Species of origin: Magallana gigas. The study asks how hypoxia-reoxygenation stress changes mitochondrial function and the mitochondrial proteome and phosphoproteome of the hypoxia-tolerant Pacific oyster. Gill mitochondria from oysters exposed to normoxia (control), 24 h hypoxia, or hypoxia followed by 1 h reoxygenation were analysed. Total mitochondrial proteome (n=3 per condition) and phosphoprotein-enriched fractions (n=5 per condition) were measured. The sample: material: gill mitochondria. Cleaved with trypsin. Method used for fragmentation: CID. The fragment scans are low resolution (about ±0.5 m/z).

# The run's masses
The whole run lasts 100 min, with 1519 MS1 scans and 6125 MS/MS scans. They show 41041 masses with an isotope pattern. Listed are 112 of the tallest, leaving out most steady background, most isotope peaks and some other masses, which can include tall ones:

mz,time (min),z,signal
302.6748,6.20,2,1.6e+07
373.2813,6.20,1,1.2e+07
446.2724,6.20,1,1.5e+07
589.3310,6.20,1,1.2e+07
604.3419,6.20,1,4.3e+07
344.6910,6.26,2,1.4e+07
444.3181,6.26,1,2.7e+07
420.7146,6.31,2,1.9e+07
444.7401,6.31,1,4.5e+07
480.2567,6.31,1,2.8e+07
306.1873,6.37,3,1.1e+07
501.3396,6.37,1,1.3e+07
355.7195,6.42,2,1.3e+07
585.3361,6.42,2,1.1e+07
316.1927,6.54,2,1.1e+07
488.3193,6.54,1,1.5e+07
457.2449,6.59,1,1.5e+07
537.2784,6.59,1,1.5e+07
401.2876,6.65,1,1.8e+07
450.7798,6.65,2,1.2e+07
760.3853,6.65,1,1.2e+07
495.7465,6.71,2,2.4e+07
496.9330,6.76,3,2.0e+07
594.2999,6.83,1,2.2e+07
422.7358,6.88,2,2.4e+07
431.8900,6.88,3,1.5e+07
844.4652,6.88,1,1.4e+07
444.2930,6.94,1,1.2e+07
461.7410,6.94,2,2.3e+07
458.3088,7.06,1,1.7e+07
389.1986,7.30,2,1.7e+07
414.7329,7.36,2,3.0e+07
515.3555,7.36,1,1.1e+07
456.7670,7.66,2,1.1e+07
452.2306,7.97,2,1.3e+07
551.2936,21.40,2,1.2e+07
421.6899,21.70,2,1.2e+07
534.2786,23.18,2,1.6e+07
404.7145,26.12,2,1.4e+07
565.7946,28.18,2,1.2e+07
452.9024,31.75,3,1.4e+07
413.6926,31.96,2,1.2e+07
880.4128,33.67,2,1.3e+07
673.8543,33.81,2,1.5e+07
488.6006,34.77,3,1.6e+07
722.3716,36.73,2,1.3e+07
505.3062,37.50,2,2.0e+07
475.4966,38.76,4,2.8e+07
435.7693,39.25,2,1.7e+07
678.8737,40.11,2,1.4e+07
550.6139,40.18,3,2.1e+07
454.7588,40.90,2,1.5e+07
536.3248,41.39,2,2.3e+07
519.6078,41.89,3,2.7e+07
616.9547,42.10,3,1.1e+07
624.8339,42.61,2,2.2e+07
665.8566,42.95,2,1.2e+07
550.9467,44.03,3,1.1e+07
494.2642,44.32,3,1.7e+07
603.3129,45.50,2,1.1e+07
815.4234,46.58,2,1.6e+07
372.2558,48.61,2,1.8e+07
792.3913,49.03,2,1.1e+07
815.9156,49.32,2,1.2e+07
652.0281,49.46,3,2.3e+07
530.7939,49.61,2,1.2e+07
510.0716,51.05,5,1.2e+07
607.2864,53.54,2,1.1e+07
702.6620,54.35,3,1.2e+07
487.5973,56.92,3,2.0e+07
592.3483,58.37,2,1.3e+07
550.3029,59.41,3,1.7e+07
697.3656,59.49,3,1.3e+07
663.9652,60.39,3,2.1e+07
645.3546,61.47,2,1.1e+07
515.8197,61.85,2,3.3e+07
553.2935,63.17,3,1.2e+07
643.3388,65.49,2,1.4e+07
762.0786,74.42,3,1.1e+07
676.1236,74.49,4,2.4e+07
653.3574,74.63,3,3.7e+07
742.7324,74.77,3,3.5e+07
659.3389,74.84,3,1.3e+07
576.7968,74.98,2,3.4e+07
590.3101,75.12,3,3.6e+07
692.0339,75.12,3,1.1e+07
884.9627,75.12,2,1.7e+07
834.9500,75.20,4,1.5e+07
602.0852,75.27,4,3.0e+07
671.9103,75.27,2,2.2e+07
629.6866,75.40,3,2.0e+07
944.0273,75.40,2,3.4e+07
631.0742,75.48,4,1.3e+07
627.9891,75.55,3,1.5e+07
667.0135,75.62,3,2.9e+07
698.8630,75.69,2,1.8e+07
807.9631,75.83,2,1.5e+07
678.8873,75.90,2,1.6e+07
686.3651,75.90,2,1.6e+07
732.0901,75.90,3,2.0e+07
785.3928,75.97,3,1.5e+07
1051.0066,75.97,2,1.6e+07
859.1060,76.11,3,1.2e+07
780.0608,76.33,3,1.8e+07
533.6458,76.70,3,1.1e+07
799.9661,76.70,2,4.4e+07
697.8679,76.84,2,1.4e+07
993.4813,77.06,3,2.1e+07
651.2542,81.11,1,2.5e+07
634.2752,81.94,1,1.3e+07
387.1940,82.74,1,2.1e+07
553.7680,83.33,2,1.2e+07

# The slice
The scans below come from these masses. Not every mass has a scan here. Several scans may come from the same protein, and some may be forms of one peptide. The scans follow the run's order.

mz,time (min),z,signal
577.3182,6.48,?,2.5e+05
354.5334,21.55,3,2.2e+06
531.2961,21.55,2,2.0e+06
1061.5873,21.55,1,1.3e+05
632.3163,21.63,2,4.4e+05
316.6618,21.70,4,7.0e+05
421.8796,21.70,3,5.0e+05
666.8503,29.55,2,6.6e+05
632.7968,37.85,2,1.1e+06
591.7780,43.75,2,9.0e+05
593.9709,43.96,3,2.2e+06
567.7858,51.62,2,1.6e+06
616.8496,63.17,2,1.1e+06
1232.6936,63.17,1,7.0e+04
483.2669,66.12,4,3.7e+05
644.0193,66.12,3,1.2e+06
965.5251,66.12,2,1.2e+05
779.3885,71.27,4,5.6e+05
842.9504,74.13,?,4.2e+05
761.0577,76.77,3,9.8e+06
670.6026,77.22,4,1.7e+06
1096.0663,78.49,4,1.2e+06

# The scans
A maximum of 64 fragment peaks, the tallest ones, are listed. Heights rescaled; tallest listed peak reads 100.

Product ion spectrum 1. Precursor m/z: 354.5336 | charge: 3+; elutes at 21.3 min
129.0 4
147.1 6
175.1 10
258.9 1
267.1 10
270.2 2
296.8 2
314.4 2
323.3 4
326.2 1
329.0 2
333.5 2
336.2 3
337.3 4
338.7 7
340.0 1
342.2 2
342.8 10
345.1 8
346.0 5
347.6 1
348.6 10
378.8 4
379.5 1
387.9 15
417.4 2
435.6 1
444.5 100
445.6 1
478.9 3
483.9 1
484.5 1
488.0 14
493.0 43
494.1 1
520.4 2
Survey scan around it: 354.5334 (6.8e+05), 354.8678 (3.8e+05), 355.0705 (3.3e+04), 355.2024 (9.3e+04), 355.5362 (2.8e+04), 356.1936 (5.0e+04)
Top candidate: SSLEEQLKK
Match confidence: secure
Source protein: Alpha-actinin, sarcomeric (CGI_10003110, K1RH58, Magallana gigas)
Peak identities: y5²⁺ (323.3), y6²⁺ (387.9), y7²⁺ (444.5), y8²⁺ (488.0), b2 (175.1), y6-H2O²⁺ (378.8), b3-H2O (270.2), prec-H2O³⁺ (348.6)

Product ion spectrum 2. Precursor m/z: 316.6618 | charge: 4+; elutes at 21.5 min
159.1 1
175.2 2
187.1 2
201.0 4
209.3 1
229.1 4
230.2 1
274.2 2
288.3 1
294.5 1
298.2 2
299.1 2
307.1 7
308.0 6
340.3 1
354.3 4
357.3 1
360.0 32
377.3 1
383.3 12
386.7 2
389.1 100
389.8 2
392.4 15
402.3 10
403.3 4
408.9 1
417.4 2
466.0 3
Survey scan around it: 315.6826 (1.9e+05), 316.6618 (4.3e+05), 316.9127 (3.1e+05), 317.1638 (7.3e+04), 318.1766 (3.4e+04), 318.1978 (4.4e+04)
Top candidate: VSFNHFDKNR
Match confidence: secure
Source protein: Alpha-actinin, sarcomeric (CGI_10003110, K1RH58, Magallana gigas)
Peak identities: y3 (417.4), y7²⁺ (466.0), y8³⁺ (360.0), y9³⁺ (389.1), b2 (187.1), y9-H2O³⁺ or y9-NH3³⁺ (383.3)

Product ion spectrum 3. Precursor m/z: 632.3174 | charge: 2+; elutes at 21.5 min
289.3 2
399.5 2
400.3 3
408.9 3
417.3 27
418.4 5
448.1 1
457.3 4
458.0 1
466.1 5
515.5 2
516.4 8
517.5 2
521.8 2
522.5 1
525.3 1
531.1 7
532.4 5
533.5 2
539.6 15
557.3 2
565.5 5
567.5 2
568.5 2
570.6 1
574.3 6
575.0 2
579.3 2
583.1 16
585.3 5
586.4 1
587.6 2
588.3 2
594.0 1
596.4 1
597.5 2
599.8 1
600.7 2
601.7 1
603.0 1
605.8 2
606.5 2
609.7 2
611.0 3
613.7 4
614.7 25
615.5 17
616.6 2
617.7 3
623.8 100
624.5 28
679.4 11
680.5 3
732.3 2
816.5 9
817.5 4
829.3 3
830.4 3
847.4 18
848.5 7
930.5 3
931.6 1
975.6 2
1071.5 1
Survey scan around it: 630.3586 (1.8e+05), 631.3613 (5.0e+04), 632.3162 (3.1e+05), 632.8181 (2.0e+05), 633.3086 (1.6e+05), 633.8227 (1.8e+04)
Top candidate: VSFNHFDKNR
Match confidence: secure
Source protein: Alpha-actinin, sarcomeric (CGI_10003110, K1RH58, Magallana gigas)
Peak identities: y2 (289.3), y3 (417.3), y4 (532.4), y5 (679.4), y6 (816.5), y6²⁺ (408.9), y7 (930.5), y8²⁺ (539.6), y9²⁺ (583.1), b5 (585.3), b6 (732.3), b7 (847.4), y3-NH3 (400.3), b7-H2O (829.3), b7-NH3 (830.4), prec-H2O²⁺ (623.8), y3 iso1 (418.4), y4 iso1 (533.5), b5 iso1 (586.4), y5 iso1 (680.5), y6 iso1 (817.5), b7 iso1 (848.5), y7 iso1 (931.6)

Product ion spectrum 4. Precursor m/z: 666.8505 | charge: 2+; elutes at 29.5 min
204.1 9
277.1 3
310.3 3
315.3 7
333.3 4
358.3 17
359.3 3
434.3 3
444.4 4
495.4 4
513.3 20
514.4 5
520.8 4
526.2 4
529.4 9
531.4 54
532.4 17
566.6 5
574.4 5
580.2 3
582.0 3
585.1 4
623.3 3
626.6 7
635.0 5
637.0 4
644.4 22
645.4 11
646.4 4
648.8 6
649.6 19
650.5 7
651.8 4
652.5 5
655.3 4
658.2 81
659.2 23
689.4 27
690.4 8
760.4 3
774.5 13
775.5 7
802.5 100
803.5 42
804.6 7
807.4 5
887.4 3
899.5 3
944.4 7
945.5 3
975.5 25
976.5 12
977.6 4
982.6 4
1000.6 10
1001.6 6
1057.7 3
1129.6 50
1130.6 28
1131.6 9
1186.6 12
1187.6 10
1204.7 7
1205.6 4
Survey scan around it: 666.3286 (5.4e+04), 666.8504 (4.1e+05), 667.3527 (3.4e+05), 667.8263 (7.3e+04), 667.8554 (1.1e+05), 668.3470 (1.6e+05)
Top candidate: SNRPAYLPTEGK
Match confidence: secure
Source protein: Alpha-actinin, sarcomeric (CGI_10003110, K1RH58, Magallana gigas)
Peak identities: y2 (204.1), y3 (333.3), y4 (434.3), y5 (531.4), y6 (644.4), y7 (807.4), y9 (975.5), y10 (1131.6), y11²⁺ (623.3), b3 (358.3), b5 (526.2), b6 (689.4), b7 (802.5), b8 (899.5), b9 (1000.6), b10 (1129.6), b11 (1186.6), y5-H2O (513.3), b9-H2O (982.6), a7 (774.5), prec-H2O²⁺ (658.2), b3 iso1 (359.3), y5 iso1 (532.4), y6 iso1 (645.4), b6 iso1 (690.4), b7 iso1 (803.5), y9 iso1 (976.5), b9 iso1 (1001.6), b10 iso1 (1130.6), b11 iso1 (1187.6)

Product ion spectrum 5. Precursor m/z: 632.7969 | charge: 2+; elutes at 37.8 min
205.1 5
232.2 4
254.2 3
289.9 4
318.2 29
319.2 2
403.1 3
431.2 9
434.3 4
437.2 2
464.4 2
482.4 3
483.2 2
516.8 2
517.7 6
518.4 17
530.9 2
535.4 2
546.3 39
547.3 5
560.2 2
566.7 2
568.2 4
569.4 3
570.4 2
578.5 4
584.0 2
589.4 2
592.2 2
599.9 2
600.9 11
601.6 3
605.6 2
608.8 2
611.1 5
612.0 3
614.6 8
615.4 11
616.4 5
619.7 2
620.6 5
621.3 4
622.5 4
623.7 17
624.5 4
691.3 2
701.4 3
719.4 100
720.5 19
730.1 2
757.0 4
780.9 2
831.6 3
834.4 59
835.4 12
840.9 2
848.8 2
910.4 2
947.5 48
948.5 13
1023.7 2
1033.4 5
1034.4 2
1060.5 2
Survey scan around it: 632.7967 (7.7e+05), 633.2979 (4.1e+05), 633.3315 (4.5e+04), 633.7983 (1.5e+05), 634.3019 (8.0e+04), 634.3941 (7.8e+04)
Top candidate: M(ox)GLLDPSTSDGR
Match confidence: secure
Source protein: Glycerol-3-phosphate dehydrogenase (A0A8W8L148, Magallana gigas)
Peak identities: y2 (232.2), y4 (434.3), y7 (719.4), y8 (834.4), y9 (947.5), y10²⁺ (530.9), b2 (205.1), b3 (318.2), b4 (431.2), b5 (546.3), b10 (1033.4), y7-H2O (701.4), a6 (615.4), prec-H2O²⁺ (623.7), b5 iso1 (547.3), y7 iso1 (720.5), y8 iso1 (835.4), y9 iso1 (948.5), b10 iso1 (1034.4)

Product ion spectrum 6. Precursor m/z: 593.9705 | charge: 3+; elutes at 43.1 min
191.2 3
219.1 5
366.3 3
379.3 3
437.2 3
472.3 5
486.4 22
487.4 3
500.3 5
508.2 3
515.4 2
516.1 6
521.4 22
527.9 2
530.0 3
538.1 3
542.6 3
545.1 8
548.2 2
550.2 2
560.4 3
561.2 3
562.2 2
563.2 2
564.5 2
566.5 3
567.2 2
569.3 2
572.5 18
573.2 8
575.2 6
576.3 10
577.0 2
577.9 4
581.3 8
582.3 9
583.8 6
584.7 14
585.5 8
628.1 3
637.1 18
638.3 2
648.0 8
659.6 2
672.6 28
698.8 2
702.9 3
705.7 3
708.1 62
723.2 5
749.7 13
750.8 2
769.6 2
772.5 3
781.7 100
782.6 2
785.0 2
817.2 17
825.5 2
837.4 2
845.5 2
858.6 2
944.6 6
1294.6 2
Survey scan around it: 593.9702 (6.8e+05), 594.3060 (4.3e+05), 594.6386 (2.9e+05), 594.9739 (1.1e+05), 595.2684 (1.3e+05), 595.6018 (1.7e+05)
Top candidate: FAM(ox)AAELSSEKIPVDR
Match confidence: secure
Source protein: a variant or close relative of Glycerol-3-phosphate dehydrogenase (A0A8W8L148, Magallana gigas)
Peak identities: y4 (486.4), y10²⁺ (572.5), y12²⁺ (672.6), y13²⁺ (708.1), y14²⁺ (781.7), y14³⁺ (521.4), y15²⁺ (817.2), y15³⁺ (545.1), b2 (219.1), b3 (366.3), b4 (437.2), b5 (508.2), b8 (837.4), b12 (1294.6), b12²⁺ (648.0), y5-H2O (581.3), a2 (191.2), b11-H2O²⁺ or y5-NH3 (582.3), y11²⁺ or b6 (637.1), y4 iso1 (487.4)

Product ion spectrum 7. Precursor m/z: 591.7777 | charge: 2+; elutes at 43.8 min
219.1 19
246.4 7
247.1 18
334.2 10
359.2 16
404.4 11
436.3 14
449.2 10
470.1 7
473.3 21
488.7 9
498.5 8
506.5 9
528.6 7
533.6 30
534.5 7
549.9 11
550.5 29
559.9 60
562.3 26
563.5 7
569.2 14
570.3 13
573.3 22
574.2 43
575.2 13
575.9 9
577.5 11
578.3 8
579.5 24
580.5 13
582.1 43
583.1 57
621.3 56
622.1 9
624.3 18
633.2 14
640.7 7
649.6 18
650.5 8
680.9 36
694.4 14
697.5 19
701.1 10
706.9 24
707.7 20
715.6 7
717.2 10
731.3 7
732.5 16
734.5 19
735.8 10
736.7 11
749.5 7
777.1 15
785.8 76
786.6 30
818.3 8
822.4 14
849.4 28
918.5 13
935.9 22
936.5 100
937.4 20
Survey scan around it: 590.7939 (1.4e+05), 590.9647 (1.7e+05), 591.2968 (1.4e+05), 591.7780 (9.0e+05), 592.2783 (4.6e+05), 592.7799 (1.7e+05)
Top candidate: M(ox)VSDIANAW(diox)K
Match confidence: probable
Source protein: Alpha-actinin, sarcomeric (CGI_10003110, K1RH58, Magallana gigas)
Peak identities: y3 (436.3), y5 (621.3), y6 (734.5), y7 (849.4), y8 (936.5), b2 (247.1), b3 (334.2), b4 (449.2), b5 (562.3), b6 (633.2), b8 (818.3), y8-H2O (918.5), a2 (219.1), prec-H2O²⁺ (583.1), b5 iso1 (563.5), y5 iso1 (622.1), y8 iso1 (937.4)

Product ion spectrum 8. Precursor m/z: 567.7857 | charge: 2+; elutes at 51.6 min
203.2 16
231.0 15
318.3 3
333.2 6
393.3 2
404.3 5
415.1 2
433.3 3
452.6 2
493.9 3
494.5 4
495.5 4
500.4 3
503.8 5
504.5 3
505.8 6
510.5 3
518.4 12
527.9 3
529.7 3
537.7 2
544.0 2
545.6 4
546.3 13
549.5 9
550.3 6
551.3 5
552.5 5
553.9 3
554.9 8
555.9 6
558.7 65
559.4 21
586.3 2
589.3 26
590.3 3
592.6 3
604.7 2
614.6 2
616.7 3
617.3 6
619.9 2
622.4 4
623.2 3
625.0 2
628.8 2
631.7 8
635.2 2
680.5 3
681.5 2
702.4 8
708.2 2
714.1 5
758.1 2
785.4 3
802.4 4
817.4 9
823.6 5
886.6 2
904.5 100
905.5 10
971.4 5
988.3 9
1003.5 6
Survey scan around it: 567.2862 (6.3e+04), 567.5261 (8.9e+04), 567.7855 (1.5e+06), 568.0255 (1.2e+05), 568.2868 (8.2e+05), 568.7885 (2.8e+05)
Top candidate: MVSDIANAWK
Match confidence: secure
Source protein: Alpha-actinin, sarcomeric (CGI_10003110, K1RH58, Magallana gigas)
Peak identities: y2 (333.2), y3 (404.3), y4 (518.4), y5 (589.3), y6 (702.4), y7 (817.4), y8 (904.5), y9 (1003.5), b2 (231.0), b5 (546.3), b6 (617.3), b8 (802.4), b9 (988.3), b4-H2O (415.1), b8-NH3 (785.4), b9-NH3 (971.4), a2 (203.2), prec-H2O²⁺ (558.7), y5 iso1 (590.3), y8 iso1 (905.5)

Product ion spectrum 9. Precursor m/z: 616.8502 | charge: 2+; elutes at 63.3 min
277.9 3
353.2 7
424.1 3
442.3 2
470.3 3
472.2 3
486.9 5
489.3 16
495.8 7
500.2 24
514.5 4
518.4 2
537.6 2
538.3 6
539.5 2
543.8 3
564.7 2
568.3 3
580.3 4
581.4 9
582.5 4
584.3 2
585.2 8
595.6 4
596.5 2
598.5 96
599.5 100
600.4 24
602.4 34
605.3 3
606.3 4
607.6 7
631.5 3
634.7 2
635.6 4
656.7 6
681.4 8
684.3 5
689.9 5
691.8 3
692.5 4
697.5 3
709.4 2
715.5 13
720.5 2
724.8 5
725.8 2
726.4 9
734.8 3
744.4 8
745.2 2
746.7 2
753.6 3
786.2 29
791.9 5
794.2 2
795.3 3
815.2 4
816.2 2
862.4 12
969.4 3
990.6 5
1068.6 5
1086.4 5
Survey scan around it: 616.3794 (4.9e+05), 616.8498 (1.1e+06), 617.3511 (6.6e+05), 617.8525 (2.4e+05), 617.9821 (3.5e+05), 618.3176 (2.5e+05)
Top candidate: EIQFILNEVK
Match confidence: secure
Source protein: Glycerol-3-phosphate dehydrogenase (A0A8W8L148, Magallana gigas)
Peak identities: y4 (489.3), y5 (602.4), y6 (715.5), y7 (862.4), y8 (990.6), b4 (518.4), b5 (631.5), b6 (744.4), y5-H2O (584.3), y5-NH3 (585.2), y6-H2O (697.5), b3-H2O (353.2), b4-H2O (500.2), b6-H2O (726.4), b9-H2O (1068.6), b6 iso1 (745.2)

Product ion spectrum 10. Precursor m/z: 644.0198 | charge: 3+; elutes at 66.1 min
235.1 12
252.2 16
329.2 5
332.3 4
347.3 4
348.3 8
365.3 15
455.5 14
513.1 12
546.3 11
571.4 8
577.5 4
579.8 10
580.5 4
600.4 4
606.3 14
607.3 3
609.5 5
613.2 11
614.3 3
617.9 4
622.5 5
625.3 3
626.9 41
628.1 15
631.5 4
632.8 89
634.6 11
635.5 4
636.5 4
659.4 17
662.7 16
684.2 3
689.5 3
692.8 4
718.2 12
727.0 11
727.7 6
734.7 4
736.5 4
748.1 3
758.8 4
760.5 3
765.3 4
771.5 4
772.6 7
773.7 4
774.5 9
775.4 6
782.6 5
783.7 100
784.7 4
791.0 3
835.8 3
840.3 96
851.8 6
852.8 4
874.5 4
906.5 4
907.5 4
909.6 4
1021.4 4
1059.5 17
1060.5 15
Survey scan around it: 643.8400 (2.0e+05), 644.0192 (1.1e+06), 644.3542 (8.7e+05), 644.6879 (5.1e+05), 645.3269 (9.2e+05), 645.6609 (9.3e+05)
Top candidate: NHIIEVAEDHLITIAGGK
Match confidence: secure
Source protein: Glycerol-3-phosphate dehydrogenase (A0A8W8L148, Magallana gigas)
Peak identities: y4 (332.3), y6 (546.3), y7 (659.4), y8 (772.6), y9 (909.6), y9²⁺ (455.5), y10²⁺ (513.1), y11²⁺ (577.5), y12²⁺ (613.2), y13²⁺ (662.7), y14²⁺ (727.0), y15²⁺ (783.7), y16²⁺ (840.3), y17³⁺ (606.3), b2 (252.2), b3 (365.3), b8 (906.5), b9 (1021.4), b10²⁺ (579.8), y15-H2O²⁺ (774.5), b2-NH3 (235.1), b3-H2O (347.3), b3-NH3 (348.3), b6-NH3 (689.5), b7-NH3 (760.5), y8 iso1 (773.7)

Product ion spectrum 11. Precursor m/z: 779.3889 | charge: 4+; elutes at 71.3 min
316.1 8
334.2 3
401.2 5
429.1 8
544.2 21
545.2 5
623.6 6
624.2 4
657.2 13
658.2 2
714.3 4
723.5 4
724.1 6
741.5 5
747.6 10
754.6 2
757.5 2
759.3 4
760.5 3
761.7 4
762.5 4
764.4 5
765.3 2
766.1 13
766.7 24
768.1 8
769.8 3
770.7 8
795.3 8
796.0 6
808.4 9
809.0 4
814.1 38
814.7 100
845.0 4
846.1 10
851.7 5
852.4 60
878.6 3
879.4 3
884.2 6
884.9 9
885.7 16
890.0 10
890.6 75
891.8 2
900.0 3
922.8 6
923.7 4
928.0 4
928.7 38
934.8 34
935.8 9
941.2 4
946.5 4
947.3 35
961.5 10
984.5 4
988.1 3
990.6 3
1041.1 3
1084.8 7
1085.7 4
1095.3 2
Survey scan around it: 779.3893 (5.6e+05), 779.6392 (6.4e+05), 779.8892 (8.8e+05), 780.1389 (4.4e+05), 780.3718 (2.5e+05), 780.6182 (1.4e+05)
Top candidate: EM(ox)GLDLGSGASNVPINFTKDEINMYVKR
Match confidence: probable
Source protein: a variant or close relative of Glycerol-3-phosphate dehydrogenase (A0A8W8L148, Magallana gigas)
Peak identities: y15²⁺ (934.8), y17²⁺ (1041.1), y20³⁺ (766.1), y21³⁺ (795.3), y22³⁺ (814.1), b3 (334.2), b10 (947.3), b3-H2O (316.1), b5-H2O (544.2), b6-H2O (657.2), b7-H2O (714.3), b5-H2O iso1 (545.2), b6-H2O iso1 (658.2)

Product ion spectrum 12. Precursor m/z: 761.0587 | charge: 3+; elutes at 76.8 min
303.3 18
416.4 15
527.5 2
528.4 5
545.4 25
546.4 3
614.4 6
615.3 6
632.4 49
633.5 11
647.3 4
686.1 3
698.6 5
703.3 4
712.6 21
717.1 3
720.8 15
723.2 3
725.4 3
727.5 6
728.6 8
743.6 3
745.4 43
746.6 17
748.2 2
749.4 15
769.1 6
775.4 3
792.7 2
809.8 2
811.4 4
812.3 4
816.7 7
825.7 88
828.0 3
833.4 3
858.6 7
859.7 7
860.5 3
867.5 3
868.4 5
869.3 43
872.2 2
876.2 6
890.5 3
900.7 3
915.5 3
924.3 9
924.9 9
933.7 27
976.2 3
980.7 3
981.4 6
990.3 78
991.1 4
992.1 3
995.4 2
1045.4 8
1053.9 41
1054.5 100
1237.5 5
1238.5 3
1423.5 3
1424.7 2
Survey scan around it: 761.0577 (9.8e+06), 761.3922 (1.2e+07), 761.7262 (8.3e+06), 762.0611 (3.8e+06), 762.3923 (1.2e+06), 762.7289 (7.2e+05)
Top candidate: GLEFAEKGFEEWLLSELQR
Match confidence: secure
Source protein: Alpha-actinin, sarcomeric (CGI_10003110, K1RH58, Magallana gigas)
Peak identities: y2 (303.3), y3 (416.4), y4 (545.4), y5 (632.4), y6 (745.4), y7 (858.6), y11²⁺ (725.4), b6 (647.3), b7 (775.4), b12²⁺ (712.6), b13²⁺ (769.1), b14²⁺ (825.7), b15²⁺ (869.3), b16²⁺ (933.7), b17²⁺ (990.3), b18²⁺ (1053.9), y4-NH3 (528.4), y5-H2O (614.4), y6-H2O (727.5), b16-H2O²⁺ or b16-NH3²⁺ (924.9), b18-H2O²⁺ or b18-NH3²⁺ (1045.4), y4 iso1 (546.4), y5 iso1 (633.5), y6 iso1 (746.6)

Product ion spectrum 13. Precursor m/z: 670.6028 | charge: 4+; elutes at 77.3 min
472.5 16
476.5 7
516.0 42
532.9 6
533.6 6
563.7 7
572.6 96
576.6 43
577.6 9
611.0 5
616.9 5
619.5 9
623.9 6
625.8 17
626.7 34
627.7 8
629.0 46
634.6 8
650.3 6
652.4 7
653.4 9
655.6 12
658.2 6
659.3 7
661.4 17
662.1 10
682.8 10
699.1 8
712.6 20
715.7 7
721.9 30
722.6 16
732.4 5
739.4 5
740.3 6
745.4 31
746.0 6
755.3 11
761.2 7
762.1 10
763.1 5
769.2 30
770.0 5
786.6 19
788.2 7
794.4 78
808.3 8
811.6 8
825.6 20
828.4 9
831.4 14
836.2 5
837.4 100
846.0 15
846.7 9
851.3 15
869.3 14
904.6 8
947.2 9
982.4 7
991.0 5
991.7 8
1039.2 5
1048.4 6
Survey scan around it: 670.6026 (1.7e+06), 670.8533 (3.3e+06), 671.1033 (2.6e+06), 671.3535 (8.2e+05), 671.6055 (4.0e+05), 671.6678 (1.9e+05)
Relative to scan 12, this peptide measures about 398.23 Da heavier. The peaks in common include scan 12's b12²⁺, b13²⁺ and b14²⁺.
Top candidate: GLEFAEKGFEEWLLSELQRLER
Match confidence: secure
Source protein: Alpha-actinin, sarcomeric (CGI_10003110, K1RH58, Magallana gigas)
Peak identities: y7²⁺ (472.5), y8²⁺ (516.0), y9²⁺ (572.6), y10²⁺ (629.0), y11²⁺ (721.9), y12²⁺ (786.6), y13²⁺ (851.3), y18³⁺ (745.4), y19³⁺ (794.4), y20³⁺ (837.4), b11²⁺ (619.5), b12²⁺ (712.6), b13²⁺ (769.2), b14²⁺ (825.6), b19³⁺ (755.3)

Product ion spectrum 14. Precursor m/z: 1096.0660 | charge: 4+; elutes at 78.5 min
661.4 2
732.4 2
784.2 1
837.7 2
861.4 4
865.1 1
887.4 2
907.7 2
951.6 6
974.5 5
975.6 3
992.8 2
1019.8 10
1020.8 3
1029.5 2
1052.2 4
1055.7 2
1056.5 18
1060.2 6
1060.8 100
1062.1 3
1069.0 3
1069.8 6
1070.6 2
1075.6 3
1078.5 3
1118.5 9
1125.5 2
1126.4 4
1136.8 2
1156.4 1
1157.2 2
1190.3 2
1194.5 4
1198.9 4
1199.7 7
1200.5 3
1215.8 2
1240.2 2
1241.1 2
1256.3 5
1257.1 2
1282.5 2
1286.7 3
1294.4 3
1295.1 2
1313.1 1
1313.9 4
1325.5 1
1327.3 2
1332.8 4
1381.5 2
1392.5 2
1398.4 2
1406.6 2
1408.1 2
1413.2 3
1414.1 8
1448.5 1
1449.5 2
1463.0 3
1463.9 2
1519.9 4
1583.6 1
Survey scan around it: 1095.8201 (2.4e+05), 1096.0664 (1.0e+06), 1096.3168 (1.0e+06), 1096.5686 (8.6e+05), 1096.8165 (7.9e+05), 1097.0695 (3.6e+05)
Top candidate: AAPFNNWLDGAKEDLLDIFIVHSVEEIQQLLEAHETFK with an M+1 precursor
Match confidence: favoured
Source protein: Alpha-actinin, sarcomeric (CGI_10003110, K1RH58, Magallana gigas), if the peptide is right
Peak identities: y6 (732.4), y7 (861.4), y8 (974.5), y17²⁺ (1019.8), b25²⁺ (1398.4), b26²⁺ (1463.0), y8 iso1 (975.6)

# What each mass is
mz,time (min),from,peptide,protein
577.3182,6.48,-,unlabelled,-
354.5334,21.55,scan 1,SSLEEQLKK,"Alpha-actinin, sarcomeric (K1RH58)"
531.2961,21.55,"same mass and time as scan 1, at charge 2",SSLEEQLKK,"Alpha-actinin, sarcomeric (K1RH58)"
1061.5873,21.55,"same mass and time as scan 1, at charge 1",SSLEEQLKK,"Alpha-actinin, sarcomeric (K1RH58)"
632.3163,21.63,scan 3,VSFNHFDKNR,"Alpha-actinin, sarcomeric (K1RH58)"
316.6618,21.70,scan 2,VSFNHFDKNR,"Alpha-actinin, sarcomeric (K1RH58)"
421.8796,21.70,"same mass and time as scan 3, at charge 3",VSFNHFDKNR,"Alpha-actinin, sarcomeric (K1RH58)"
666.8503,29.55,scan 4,SNRPAYLPTEGK,"Alpha-actinin, sarcomeric (K1RH58)"
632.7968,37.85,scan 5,M(ox)GLLDPSTSDGR,Glycerol-3-phosphate dehydrogenase (A0A8W8L148)
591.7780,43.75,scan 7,M(ox)VSDIANAW(diox)K,"Alpha-actinin, sarcomeric (K1RH58)"
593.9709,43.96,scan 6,FAM(ox)AAELSSEKIPVDR,a variant or close relative of Glycerol-3-phosphate dehydrogenase (A0A8W8L148)
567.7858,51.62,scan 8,MVSDIANAWK,"Alpha-actinin, sarcomeric (K1RH58)"
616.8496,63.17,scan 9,EIQFILNEVK,Glycerol-3-phosphate dehydrogenase (A0A8W8L148)
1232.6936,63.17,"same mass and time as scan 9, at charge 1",EIQFILNEVK,Glycerol-3-phosphate dehydrogenase (A0A8W8L148)
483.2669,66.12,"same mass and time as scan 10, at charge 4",NHIIEVAEDHLITIAGGK,Glycerol-3-phosphate dehydrogenase (A0A8W8L148)
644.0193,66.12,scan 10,NHIIEVAEDHLITIAGGK,Glycerol-3-phosphate dehydrogenase (A0A8W8L148)
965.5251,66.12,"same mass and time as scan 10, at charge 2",NHIIEVAEDHLITIAGGK,Glycerol-3-phosphate dehydrogenase (A0A8W8L148)
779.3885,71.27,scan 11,EM(ox)GLDLGSGASNVPINFTKDEINMYVKR,a variant or close relative of Glycerol-3-phosphate dehydrogenase (A0A8W8L148)
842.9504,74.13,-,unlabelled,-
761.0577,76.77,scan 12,GLEFAEKGFEEWLLSELQR,"Alpha-actinin, sarcomeric (K1RH58)"
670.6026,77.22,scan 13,GLEFAEKGFEEWLLSELQRLER,"Alpha-actinin, sarcomeric (K1RH58)"
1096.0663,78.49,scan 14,AAPFNNWLDGAKEDLLDIFIVHSVEEIQQLLEAHETFK with an M+1 precursor (uncertain),"Alpha-actinin, sarcomeric (K1RH58), if the peptide is right"

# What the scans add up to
- Scans 1, 2, 3, 4, 7, 8, 12 and 13: 6 peptides of Alpha-actinin, sarcomeric (CGI_10003110, K1RH58, Magallana gigas). These scans cover residues 337-380, 650-658 and 741-750 of its 880 residues. Scan 14 may belong here too.
- Scans 5, 6, 9, 10 and 11: 5 peptides of Glycerol-3-phosphate dehydrogenase (A0A8W8L148, Magallana gigas) or of its close relatives.